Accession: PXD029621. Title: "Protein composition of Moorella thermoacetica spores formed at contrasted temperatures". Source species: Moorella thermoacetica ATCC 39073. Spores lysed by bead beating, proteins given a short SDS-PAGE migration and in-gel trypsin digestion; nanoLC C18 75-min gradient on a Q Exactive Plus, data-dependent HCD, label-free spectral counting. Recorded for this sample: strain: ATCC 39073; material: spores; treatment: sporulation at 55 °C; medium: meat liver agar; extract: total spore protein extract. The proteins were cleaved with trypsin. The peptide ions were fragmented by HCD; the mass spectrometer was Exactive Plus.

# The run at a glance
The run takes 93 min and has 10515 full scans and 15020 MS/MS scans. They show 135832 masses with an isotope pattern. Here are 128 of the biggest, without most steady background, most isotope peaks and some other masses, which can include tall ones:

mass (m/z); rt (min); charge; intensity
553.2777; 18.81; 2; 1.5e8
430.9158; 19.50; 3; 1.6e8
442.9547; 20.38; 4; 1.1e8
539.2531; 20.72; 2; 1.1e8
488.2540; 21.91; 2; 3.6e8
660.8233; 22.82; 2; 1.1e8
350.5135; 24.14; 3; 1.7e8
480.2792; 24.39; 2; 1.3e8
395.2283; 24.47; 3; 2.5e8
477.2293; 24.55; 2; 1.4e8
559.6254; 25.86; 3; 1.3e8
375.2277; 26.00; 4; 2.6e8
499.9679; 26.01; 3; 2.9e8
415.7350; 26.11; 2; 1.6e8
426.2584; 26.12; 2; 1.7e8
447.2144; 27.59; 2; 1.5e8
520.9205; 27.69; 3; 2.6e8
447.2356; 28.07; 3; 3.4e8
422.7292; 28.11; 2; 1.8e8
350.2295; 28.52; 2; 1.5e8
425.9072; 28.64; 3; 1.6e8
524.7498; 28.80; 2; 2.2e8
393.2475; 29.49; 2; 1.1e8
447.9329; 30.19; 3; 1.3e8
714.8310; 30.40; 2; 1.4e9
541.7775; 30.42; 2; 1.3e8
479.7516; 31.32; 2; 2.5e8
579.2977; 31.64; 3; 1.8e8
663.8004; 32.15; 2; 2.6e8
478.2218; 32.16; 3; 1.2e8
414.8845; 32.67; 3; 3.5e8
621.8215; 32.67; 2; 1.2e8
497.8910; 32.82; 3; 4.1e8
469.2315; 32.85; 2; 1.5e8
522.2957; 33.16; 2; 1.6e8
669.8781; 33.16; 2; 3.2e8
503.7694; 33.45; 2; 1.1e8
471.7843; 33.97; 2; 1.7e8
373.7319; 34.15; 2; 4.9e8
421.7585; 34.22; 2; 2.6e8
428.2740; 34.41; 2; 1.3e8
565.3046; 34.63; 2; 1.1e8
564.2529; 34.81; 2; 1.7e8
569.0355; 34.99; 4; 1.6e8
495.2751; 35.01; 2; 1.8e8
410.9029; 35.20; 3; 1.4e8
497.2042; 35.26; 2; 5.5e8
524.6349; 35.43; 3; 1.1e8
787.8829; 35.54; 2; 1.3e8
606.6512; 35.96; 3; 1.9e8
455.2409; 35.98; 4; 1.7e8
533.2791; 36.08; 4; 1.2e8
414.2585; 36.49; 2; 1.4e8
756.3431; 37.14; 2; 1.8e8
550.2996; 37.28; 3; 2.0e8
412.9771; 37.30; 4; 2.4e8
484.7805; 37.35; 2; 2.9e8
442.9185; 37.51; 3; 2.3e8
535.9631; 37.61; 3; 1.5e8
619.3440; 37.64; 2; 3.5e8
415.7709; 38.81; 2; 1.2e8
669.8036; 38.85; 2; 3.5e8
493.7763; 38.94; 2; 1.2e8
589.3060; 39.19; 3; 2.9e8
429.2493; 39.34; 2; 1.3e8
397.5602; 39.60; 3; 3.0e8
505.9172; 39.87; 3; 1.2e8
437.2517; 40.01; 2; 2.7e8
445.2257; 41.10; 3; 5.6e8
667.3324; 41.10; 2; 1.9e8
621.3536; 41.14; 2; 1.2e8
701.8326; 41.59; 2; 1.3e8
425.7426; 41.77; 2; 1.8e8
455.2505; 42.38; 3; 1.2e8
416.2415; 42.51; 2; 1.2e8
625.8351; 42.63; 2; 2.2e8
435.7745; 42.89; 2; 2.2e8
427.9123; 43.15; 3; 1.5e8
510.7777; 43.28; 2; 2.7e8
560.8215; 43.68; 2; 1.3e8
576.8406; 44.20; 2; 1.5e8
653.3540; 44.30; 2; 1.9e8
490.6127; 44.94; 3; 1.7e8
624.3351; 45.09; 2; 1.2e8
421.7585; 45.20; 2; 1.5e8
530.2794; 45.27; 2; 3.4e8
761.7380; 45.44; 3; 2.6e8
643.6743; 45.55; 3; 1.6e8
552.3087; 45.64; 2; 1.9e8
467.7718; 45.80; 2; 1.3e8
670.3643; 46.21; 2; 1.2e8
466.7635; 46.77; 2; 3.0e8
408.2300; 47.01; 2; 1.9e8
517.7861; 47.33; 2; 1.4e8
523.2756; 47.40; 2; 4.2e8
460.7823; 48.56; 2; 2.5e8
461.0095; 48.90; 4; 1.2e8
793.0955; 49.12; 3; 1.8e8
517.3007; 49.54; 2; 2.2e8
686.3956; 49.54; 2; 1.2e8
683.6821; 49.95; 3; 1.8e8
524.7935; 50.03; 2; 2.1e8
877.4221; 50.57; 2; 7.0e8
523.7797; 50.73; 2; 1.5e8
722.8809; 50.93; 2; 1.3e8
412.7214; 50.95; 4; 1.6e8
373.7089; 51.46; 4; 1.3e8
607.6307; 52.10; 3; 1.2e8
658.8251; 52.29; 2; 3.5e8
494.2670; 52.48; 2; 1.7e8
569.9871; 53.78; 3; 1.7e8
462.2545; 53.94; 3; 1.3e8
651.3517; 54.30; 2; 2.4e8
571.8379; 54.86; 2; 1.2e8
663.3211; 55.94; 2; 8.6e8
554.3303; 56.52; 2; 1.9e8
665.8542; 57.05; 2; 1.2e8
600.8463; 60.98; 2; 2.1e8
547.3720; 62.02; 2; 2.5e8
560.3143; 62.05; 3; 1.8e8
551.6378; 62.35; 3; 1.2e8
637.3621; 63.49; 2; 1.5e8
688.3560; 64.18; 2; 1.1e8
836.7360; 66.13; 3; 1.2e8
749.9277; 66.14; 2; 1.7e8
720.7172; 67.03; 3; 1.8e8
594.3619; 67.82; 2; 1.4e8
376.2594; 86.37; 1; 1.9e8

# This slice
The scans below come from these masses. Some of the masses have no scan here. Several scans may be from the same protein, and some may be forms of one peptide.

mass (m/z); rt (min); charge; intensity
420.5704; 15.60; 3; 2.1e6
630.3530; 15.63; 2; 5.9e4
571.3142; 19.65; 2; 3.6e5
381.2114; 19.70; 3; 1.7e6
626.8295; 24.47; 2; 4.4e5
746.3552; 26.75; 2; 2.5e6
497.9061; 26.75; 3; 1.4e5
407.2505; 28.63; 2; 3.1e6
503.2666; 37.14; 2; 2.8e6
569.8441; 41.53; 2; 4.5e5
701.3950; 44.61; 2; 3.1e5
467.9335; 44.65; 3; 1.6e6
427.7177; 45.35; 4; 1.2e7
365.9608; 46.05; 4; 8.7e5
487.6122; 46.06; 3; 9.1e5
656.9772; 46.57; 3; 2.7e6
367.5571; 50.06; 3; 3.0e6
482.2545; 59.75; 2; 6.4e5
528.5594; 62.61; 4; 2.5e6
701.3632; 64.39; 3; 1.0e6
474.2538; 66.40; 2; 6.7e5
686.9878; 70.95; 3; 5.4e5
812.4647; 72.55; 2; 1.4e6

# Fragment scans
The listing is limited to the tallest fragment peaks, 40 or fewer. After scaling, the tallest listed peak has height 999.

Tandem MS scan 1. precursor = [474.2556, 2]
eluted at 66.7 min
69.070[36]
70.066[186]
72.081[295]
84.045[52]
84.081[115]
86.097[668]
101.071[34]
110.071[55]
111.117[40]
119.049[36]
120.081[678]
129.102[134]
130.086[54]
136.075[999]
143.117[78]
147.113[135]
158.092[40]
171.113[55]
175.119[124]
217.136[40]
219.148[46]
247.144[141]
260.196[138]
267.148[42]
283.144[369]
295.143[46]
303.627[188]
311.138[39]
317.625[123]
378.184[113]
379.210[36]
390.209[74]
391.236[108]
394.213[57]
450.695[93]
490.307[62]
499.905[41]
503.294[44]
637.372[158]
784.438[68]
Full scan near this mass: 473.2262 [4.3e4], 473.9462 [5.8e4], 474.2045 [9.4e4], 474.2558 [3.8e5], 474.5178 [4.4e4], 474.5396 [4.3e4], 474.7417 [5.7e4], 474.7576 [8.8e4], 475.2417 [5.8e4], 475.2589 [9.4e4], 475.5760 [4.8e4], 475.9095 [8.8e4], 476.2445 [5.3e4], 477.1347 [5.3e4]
Identified fragments:
147.113 → y1
260.196 → y2
391.236 → y3
490.307 → y4
637.372 → y5
784.438 → y6
311.138 → b2
129.102 → y1-H2O
130.086 → y1-NH3
283.144 → a2
219.148 → internal-FV-CO
247.144 → internal-FV
267.148 → internal-FF-CO
295.143 → internal-FF
378.184 → internal-FVM
394.213 → internal-FFV
72.081 → Imm-V
84.081 → Imm-K-NH3
86.097 → Imm-L/I
120.081 → Imm-F
136.075 → Imm-Y
Call: YFFVMLK
Assignment confidence: almost certain

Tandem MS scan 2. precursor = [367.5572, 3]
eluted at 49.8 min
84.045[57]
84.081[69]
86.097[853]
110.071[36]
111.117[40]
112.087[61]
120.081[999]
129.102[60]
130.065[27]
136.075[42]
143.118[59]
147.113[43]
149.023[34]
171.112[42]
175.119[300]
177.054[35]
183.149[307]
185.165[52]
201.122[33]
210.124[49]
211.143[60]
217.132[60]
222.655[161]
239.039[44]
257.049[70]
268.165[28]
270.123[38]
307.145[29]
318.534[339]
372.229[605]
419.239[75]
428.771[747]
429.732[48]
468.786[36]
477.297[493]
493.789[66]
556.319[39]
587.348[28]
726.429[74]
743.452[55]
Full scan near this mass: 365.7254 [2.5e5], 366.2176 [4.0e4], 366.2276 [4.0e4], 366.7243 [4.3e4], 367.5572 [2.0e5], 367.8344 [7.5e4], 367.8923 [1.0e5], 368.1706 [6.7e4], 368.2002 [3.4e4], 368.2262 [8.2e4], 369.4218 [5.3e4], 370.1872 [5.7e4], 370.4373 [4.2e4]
Identified fragments:
175.119 → y1
222.655 → y3²⁺
743.452 → y6
372.229 → y6²⁺
428.771 → y7²⁺
477.297 → y8²⁺
318.534 → y8³⁺
556.319 → y4-NH3
726.429 → y6-NH3
468.786 → y8-NH3²⁺
217.132 → a2
143.118 → internal-IG-CO
171.112 → internal-IG
183.149 → internal-PI-CO
211.143 → internal-PI
268.165 → internal-PIG
84.045 → Imm-E-H2O
86.097 → Imm-L/I
112.087 → Imm-R-NH3
120.081 → Imm-F
Call: FPIGLELRR
Assignment confidence: almost certain

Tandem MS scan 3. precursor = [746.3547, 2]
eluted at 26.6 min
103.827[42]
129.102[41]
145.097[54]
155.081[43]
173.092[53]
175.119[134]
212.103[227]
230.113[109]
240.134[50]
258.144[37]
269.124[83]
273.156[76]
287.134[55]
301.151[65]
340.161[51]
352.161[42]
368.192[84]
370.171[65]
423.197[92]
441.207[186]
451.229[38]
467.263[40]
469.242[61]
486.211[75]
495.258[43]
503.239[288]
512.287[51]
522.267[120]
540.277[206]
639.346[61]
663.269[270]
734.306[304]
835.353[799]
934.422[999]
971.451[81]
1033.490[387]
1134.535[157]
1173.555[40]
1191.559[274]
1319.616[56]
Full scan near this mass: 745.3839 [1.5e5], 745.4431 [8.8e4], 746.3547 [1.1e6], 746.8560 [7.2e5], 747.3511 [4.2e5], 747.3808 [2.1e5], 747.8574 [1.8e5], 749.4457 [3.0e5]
Identified fragments:
175.119 → y1
503.239 → y4
663.269 → y5
734.306 → y6
835.353 → y7
934.422 → y8
1033.490 → y9
1134.535 → y10
1191.559 → y11
1319.616 → y13
173.092 → b2
230.113 → b3
301.151 → b4
486.211 → y4-NH3
1173.555 → y11-H2O
155.081 → b2-H2O
212.103 → b3-H2O
340.161 → b5-H2O
441.207 → b6-H2O
540.277 → b7-H2O
639.346 → b8-H2O
971.451 → b11-H2O
145.097 → a2
273.156 → a4
240.134 → internal-GTV-H2O
258.144 → internal-GTV
287.134 → internal-TGAG
Call: ATGAGTVVTAC(+57.02)PAC(+57.02)R
Assignment confidence: almost certain

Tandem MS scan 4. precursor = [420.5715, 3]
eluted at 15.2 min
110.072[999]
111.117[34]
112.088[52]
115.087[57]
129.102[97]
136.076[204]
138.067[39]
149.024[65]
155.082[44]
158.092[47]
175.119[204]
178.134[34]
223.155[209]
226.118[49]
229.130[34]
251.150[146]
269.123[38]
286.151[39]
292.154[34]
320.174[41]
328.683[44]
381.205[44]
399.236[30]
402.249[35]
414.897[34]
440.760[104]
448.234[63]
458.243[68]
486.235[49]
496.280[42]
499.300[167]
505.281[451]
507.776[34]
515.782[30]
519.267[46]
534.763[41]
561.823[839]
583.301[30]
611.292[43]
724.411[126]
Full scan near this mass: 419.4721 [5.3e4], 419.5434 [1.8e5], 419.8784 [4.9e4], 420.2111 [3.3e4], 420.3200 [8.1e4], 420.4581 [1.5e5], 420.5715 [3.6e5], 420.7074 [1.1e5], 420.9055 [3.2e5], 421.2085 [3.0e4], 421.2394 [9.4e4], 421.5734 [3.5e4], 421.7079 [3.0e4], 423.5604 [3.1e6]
Identified fragments:
175.119 → y1
402.249 → y4
499.300 → y5
724.411 → y7
440.760 → y8²⁺
505.281 → y9²⁺
561.823 → y10²⁺
251.150 → b2
381.205 → b6²⁺
458.243 → b8²⁺
507.776 → b9²⁺
158.092 → y1-NH3
229.130 → y2-NH3
496.280 → y9-H2O²⁺
519.267 → b4-NH3
223.155 → a2
414.897 → p-NH3³⁺
155.082 → internal-PG
226.118 → internal-PQ
286.151 → internal-ER
399.236 → internal-LER
110.072 → Imm-H
112.088 → Imm-R-NH3
Call: HLERPQPGVAR
Assignment confidence: almost certain

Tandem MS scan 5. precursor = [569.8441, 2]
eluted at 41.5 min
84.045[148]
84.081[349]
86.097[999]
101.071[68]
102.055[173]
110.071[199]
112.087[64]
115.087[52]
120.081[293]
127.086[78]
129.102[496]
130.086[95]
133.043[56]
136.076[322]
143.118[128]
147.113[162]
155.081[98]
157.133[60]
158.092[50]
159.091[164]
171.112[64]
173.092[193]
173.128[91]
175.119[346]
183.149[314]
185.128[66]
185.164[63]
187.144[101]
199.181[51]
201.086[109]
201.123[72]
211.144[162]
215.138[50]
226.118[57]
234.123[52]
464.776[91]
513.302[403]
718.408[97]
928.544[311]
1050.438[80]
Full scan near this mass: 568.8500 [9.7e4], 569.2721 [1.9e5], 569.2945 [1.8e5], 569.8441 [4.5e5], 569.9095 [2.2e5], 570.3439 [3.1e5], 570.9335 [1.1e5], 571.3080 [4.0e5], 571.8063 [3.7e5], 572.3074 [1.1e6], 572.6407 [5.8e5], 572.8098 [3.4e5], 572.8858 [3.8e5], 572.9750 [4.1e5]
Identified fragments:
147.113 → y1
718.408 → y7
928.544 → y9
464.776 → y9²⁺
513.302 → y10²⁺
211.144 → b2
129.102 → y1-H2O
130.086 → y1-NH3
183.149 → a2
84.045 → Imm-Q-NH3
84.081 → Imm-K-NH3
86.097 → Imm-L/I
101.071 → Imm-Q
Call: LPPLATGQTLK
Assignment confidence: highly likely

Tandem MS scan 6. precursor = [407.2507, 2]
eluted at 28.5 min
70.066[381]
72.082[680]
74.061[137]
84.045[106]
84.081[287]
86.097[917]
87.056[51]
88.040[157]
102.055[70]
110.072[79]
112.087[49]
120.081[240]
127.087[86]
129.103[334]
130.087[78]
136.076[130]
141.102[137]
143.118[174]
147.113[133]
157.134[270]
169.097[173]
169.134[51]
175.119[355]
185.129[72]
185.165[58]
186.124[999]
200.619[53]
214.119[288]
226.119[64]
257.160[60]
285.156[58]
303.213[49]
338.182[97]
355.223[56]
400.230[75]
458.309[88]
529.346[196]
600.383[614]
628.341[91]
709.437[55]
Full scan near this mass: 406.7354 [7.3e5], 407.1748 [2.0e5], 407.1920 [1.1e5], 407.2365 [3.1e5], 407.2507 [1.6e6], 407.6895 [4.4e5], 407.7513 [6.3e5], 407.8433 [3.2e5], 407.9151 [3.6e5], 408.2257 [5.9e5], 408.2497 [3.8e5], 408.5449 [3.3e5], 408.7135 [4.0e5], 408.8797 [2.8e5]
Identified fragments:
175.119 → y1
458.309 → y4
529.346 → y5
600.383 → y6
214.119 → b2
285.156 → b3
338.182 → b4-H2O
87.056 → a1
186.124 → a2
257.160 → a3
157.134 → internal-AI-CO
185.129 → internal-AI
72.082 → Imm-V
86.097 → Imm-L/I
112.087 → Imm-R-NH3
Call: NVAAAIVR
Assignment confidence: almost certain

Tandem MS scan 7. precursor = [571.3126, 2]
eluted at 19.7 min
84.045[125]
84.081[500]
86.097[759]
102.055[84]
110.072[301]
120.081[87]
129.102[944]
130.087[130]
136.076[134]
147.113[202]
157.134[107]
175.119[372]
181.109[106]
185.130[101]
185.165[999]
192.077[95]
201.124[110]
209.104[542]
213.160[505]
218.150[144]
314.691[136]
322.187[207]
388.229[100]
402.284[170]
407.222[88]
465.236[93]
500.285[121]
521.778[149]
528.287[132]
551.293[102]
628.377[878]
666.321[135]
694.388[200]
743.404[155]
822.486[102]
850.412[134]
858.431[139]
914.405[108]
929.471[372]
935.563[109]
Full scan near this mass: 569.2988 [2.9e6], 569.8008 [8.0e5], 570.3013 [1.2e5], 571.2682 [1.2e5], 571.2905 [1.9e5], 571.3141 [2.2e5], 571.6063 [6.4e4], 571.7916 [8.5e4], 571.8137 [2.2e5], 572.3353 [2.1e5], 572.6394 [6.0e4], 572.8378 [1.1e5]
Identified fragments:
147.113 → y1
402.284 → y3
628.377 → y5
314.691 → y5²⁺
743.404 → y6
858.431 → y7
929.471 → y8
465.236 → y8²⁺
521.778 → y9²⁺
213.160 → b2
129.102 → y1-H2O
130.087 → y1-NH3
185.165 → a2
157.134 → internal-LA-CO
185.130 → internal-LA
84.045 → Imm-E-H2O
84.081 → Imm-K-NH3
86.097 → Imm-L/I
102.055 → Imm-E
Call: VLADDPEVRK
Assignment confidence: almost certain

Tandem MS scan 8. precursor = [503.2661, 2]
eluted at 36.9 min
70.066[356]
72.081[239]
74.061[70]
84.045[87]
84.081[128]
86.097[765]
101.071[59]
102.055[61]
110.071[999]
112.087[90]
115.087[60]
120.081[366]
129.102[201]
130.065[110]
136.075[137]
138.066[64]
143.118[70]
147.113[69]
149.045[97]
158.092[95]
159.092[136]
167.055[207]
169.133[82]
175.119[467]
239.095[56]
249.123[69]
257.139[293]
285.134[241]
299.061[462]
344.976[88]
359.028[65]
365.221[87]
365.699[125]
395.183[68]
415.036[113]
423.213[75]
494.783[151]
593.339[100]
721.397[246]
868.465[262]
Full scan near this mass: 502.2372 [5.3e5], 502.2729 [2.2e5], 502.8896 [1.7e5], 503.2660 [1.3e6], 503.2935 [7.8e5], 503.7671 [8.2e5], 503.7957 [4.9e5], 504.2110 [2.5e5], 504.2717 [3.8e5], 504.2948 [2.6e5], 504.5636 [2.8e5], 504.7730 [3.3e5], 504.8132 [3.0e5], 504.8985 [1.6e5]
Identified fragments:
175.119 → y1
593.339 → y5
721.397 → y6
868.465 → y7
285.134 → b2
158.092 → y1-NH3
395.183 → b3-H2O
257.139 → a2
84.045 → Imm-Q-NH3
86.097 → Imm-L/I
101.071 → Imm-Q
110.071 → Imm-H
112.087 → Imm-R-NH3
120.081 → Imm-F
Call: HFQSFALR
Assignment confidence: almost certain

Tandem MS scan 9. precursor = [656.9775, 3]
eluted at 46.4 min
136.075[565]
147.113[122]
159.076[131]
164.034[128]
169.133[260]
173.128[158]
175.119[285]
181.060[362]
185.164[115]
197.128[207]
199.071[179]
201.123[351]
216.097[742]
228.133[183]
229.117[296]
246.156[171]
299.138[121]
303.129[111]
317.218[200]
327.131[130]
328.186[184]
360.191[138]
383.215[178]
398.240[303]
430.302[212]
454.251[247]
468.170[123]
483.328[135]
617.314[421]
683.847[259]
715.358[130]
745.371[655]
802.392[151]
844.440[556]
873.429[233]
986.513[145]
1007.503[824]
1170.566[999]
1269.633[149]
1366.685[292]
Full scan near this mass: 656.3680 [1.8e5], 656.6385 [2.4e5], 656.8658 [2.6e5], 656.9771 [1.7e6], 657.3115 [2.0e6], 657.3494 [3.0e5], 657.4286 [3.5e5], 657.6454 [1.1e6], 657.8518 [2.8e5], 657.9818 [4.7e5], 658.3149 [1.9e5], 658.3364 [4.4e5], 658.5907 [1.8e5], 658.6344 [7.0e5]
Identified fragments:
175.119 → y1
246.156 → y2
383.215 → y3
454.251 → y4
617.314 → y5
745.371 → y6
844.440 → y7
1007.503 → y8
1170.566 → y9
1269.633 → y10
1366.685 → y11
683.847 → y11²⁺
216.097 → b2
303.129 → b3
199.071 → b2-NH3
159.076 → internal-SA
169.133 → internal-PV-CO
197.128 → internal-PV
228.133 → internal-VQ
299.138 → internal-YY-CO
327.131 → internal-YY
360.191 → internal-PVY
136.075 → Imm-Y
Call: SQSADNPVYYVQYAHAR
Assignment confidence: almost certain

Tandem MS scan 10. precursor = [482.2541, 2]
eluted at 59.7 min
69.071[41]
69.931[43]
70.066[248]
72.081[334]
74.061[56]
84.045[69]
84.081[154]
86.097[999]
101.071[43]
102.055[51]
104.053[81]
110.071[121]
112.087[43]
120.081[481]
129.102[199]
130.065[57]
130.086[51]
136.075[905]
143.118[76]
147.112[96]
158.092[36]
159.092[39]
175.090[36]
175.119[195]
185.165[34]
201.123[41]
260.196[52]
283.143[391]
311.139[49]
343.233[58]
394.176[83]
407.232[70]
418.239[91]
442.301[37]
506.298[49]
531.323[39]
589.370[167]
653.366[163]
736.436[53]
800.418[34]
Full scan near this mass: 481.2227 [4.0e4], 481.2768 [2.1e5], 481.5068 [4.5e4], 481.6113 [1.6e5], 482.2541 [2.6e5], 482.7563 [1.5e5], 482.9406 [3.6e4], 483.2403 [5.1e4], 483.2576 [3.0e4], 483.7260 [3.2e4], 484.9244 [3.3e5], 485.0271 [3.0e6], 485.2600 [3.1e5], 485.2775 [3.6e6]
Against scan 1, this peptide measures about 16.00 Da heavier. The peaks in common include scan 1's b2, y1 and y2. Moved by the same mass: scan 1's y3 to 407.232, y4 to 506.298, y5 to 653.366.
Identified fragments:
147.112 → y1
260.196 → y2
407.232 → y3
506.298 → y4
653.366 → y5
311.139 → b2
129.102 → y1-H2O
130.086 → y1-NH3
343.233 → y3-CH4SO
442.301 → y4-CH4SO
589.370 → y5-CH4SO
736.436 → y6-CH4SO
283.143 → a2
394.176 → internal-FVM(+15.99)
72.081 → Imm-V
84.081 → Imm-K-NH3
86.097 → Imm-L/I
104.053 → Imm-M
120.081 → Imm-F
136.075 → Imm-Y
Call: YFFVM(+15.99)LK
Assignment confidence: almost certain

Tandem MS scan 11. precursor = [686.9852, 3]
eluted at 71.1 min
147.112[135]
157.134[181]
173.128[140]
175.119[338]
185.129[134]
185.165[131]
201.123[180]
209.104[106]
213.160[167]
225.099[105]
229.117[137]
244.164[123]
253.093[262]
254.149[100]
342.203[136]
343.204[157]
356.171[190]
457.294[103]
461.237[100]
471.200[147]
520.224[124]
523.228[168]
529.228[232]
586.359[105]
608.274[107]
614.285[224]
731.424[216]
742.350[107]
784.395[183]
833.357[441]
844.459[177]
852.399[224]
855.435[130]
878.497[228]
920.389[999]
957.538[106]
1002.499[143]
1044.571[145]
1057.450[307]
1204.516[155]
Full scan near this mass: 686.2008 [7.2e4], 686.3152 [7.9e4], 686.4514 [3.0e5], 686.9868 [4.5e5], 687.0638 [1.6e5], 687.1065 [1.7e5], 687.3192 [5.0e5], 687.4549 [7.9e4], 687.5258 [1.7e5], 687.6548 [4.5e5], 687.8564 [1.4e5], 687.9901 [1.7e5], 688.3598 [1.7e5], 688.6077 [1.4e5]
Identified fragments:
175.119 → y1
523.228 → y4
833.357 → y6
920.389 → y7
1057.450 → y8
529.228 → y8²⁺
1204.516 → y9
852.399 → y14²⁺
614.285 → y15³⁺
356.171 → b3
471.200 → b4
742.350 → b7
855.435 → b8
1002.499 → b9
520.224 → y8-H2O²⁺
157.134 → internal-LA-CO
173.128 → internal-SL-CO
185.129 → internal-LA
201.123 → internal-SL
209.104 → internal-AH
225.099 → internal-HS
229.117 → internal-DL
253.093 → internal-HD
Call: FAHDLASLFHSFYTSC(+57.02)R
Assignment confidence: almost certain

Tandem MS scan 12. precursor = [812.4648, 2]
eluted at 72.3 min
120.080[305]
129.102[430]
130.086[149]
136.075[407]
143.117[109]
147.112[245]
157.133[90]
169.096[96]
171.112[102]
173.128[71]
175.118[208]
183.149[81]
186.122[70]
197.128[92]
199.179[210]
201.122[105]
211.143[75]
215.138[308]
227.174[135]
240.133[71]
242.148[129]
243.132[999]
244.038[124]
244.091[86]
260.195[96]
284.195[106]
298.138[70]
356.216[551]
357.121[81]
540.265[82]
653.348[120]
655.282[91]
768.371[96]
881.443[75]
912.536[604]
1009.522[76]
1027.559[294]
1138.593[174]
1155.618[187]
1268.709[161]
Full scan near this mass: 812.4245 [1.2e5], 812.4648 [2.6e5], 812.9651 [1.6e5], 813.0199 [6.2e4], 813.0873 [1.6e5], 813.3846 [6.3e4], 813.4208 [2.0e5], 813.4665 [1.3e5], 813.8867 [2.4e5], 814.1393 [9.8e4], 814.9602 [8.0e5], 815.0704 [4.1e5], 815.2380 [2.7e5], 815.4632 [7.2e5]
Identified fragments:
147.112 → y1
260.195 → y2
912.536 → y8
1027.559 → y9
1155.618 → y10
1268.709 → y11
243.132 → b2
356.216 → b3
1009.522 → b9
129.102 → y1-H2O
130.086 → y1-NH3
1138.593 → y10-NH3
215.138 → a2
169.096 → internal-PA
199.179 → internal-LL-CO
227.174 → internal-LL
242.148 → internal-LQ
244.091 → internal-QD
298.138 → internal-PAE
540.265 → internal-PAELE
653.348 → internal-PAELEL
Call: LELLQDPAELELIK
Assignment confidence: almost certain

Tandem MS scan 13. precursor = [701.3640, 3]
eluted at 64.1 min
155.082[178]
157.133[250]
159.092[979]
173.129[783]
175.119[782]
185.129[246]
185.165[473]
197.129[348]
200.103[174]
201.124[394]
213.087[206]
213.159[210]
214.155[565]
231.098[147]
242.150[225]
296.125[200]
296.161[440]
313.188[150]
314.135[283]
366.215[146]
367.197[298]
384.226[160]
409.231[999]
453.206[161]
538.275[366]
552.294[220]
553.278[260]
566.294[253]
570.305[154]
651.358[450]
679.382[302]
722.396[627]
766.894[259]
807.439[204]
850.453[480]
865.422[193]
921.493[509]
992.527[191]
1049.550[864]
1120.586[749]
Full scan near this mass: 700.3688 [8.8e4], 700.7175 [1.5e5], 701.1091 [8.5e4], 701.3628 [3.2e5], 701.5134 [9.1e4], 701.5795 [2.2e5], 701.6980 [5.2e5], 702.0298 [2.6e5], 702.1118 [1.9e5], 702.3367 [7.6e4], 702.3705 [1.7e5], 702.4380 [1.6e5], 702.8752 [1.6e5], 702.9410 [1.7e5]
Identified fragments:
175.119 → y1
409.231 → y3
538.275 → y4
651.358 → y5
722.396 → y6
850.453 → y7
921.493 → y8
992.527 → y9
1049.550 → y10
1120.586 → y11
766.894 → y15²⁺
242.150 → b2
313.188 → b3
384.226 → b4
570.305 → b5
296.161 → b3-NH3
366.215 → b4-H2O
367.197 → b4-NH3
552.294 → b5-H2O
553.278 → b5-NH3
865.422 → b8-H2O
214.155 → a2
157.133 → internal-IA-CO
173.129 → internal-TV-CO
185.129 → internal-IA
200.103 → internal-AQ
201.124 → internal-TV
213.087 → internal-PD
296.125 → internal-PDT-H2O
314.135 → internal-PDT
159.092 → Imm-W
Call: QIAAWPDTVAGAAQALEPHR
Assignment confidence: almost certain

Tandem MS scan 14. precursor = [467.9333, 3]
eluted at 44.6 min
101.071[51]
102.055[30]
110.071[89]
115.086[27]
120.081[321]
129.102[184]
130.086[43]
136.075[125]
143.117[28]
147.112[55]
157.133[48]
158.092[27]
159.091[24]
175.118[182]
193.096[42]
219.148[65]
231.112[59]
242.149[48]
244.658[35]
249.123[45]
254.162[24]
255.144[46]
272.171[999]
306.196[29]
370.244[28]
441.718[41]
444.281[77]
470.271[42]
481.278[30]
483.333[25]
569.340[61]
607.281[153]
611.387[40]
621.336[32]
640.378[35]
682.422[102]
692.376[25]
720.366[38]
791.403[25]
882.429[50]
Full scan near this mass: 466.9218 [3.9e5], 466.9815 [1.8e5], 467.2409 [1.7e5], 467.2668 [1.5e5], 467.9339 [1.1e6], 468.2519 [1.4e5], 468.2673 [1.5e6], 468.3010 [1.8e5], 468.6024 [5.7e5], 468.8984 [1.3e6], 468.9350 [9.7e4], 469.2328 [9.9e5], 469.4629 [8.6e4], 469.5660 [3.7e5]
Identified fragments:
175.118 → y1
272.171 → y2
607.281 → y5
720.366 → y6
791.403 → y7
370.244 → b4
611.387 → b6
306.196 → b6²⁺
682.422 → b7
158.092 → y1-NH3
254.162 → y2-H2O
255.144 → y2-NH3
242.149 → internal-LQ
101.071 → Imm-Q
136.075 → Imm-Y
Call: LKGALQALGYDPR
Assignment confidence: almost certain

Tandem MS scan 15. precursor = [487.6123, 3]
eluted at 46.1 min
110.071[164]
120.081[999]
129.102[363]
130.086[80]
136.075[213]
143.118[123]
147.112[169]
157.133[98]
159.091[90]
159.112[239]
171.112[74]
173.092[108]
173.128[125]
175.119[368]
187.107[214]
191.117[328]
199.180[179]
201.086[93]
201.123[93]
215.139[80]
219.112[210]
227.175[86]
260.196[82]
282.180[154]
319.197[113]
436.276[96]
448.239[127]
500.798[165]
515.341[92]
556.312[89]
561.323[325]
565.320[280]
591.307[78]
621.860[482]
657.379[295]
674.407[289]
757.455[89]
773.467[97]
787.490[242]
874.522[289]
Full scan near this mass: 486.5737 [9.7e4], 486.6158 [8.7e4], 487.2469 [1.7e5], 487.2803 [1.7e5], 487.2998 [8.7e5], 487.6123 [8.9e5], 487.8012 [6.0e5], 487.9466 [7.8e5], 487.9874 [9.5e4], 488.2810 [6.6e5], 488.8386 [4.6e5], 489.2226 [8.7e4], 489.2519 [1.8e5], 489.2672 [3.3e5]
Identified fragments:
175.119 → y1
515.341 → y4
436.276 → y7²⁺
500.798 → y8²⁺
565.320 → y9²⁺
621.860 → y10²⁺
657.379 → y11²⁺
219.112 → b2
556.312 → y9-H2O²⁺
191.117 → a2
120.081 → Imm-F
Call: FALEEKLDAIRR
Assignment confidence: almost certain

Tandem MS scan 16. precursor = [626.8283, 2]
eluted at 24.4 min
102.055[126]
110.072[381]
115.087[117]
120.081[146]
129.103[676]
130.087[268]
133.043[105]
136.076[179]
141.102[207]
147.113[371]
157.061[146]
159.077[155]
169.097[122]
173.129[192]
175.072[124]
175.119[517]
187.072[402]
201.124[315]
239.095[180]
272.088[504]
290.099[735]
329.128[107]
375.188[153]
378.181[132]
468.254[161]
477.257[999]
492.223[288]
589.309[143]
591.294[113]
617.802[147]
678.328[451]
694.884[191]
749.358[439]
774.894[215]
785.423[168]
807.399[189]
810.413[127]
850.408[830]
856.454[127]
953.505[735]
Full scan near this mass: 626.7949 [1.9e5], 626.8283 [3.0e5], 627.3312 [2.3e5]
Identified fragments:
147.113 → y1
785.423 → y7
856.454 → y8
953.505 → y9
477.257 → y9²⁺
187.072 → b2
129.103 → y1-H2O
130.087 → y1-NH3
159.077 → a2
102.055 → Imm-E
110.072 → Imm-H
Call: GEIPATHSLAEK
Assignment confidence: highly likely

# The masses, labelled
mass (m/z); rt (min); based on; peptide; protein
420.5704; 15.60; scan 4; HLERPQPGVAR; argS
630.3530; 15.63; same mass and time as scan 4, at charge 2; HLERPQPGVAR; argS
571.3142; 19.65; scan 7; VLADDPEVRK; argS
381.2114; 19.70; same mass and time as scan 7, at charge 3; VLADDPEVRK; argS
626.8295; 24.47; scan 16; GEIPATHSLAEK; Glycolate oxidase iron-sulfur subunit (Q2RG45)
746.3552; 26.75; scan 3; ATGAGTVVTAC(+57.02)PAC(+57.02)R; Glycolate oxidase iron-sulfur subunit (Q2RG45)
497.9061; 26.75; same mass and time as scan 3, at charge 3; ATGAGTVVTAC(+57.02)PAC(+57.02)R; Glycolate oxidase iron-sulfur subunit (Q2RG45)
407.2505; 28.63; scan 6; NVAAAIVR; argS
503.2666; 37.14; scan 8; HFQSFALR; Glycolate oxidase iron-sulfur subunit (Q2RG45)
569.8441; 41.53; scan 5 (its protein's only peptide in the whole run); LPPLATGQTLK; topA (rests on one peptide)
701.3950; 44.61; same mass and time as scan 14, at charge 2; LKGALQALGYDPR; argS
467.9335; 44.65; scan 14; LKGALQALGYDPR; argS
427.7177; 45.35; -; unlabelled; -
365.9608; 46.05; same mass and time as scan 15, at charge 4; FALEEKLDAIRR; argS
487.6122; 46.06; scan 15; FALEEKLDAIRR; argS
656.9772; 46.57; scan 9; SQSADNPVYYVQYAHAR; argS
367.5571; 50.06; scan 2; FPIGLELRR; Glycolate oxidase iron-sulfur subunit (Q2RG45)
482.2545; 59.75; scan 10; YFFVM(+15.99)LK; argS
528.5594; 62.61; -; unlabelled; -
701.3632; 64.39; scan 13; QIAAWPDTVAGAAQALEPHR; argS
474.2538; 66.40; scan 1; YFFVMLK; argS
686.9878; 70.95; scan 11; FAHDLASLFHSFYTSC(+57.02)R; argS
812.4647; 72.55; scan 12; LELLQDPAELELIK; argS

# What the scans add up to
- Scans 1, 4, 6, 7, 9, 10, 11, 12, 13, 14 and 15: 10 peptides of Arginine--tRNA ligase (argS, Q2RFU7). These scans cover residues 67-85, 240-251, 353-365, 410-416, 430-446, 469-502 and 506-532 of its 560 residues.
- Scans 2, 3, 8 and 16: 4 peptides of Glycolate oxidase iron-sulfur subunit (Moth_2307, Q2RG45). These scans cover residues 53-64, 127-134, 146-154 and 377-391 of its 423 residues.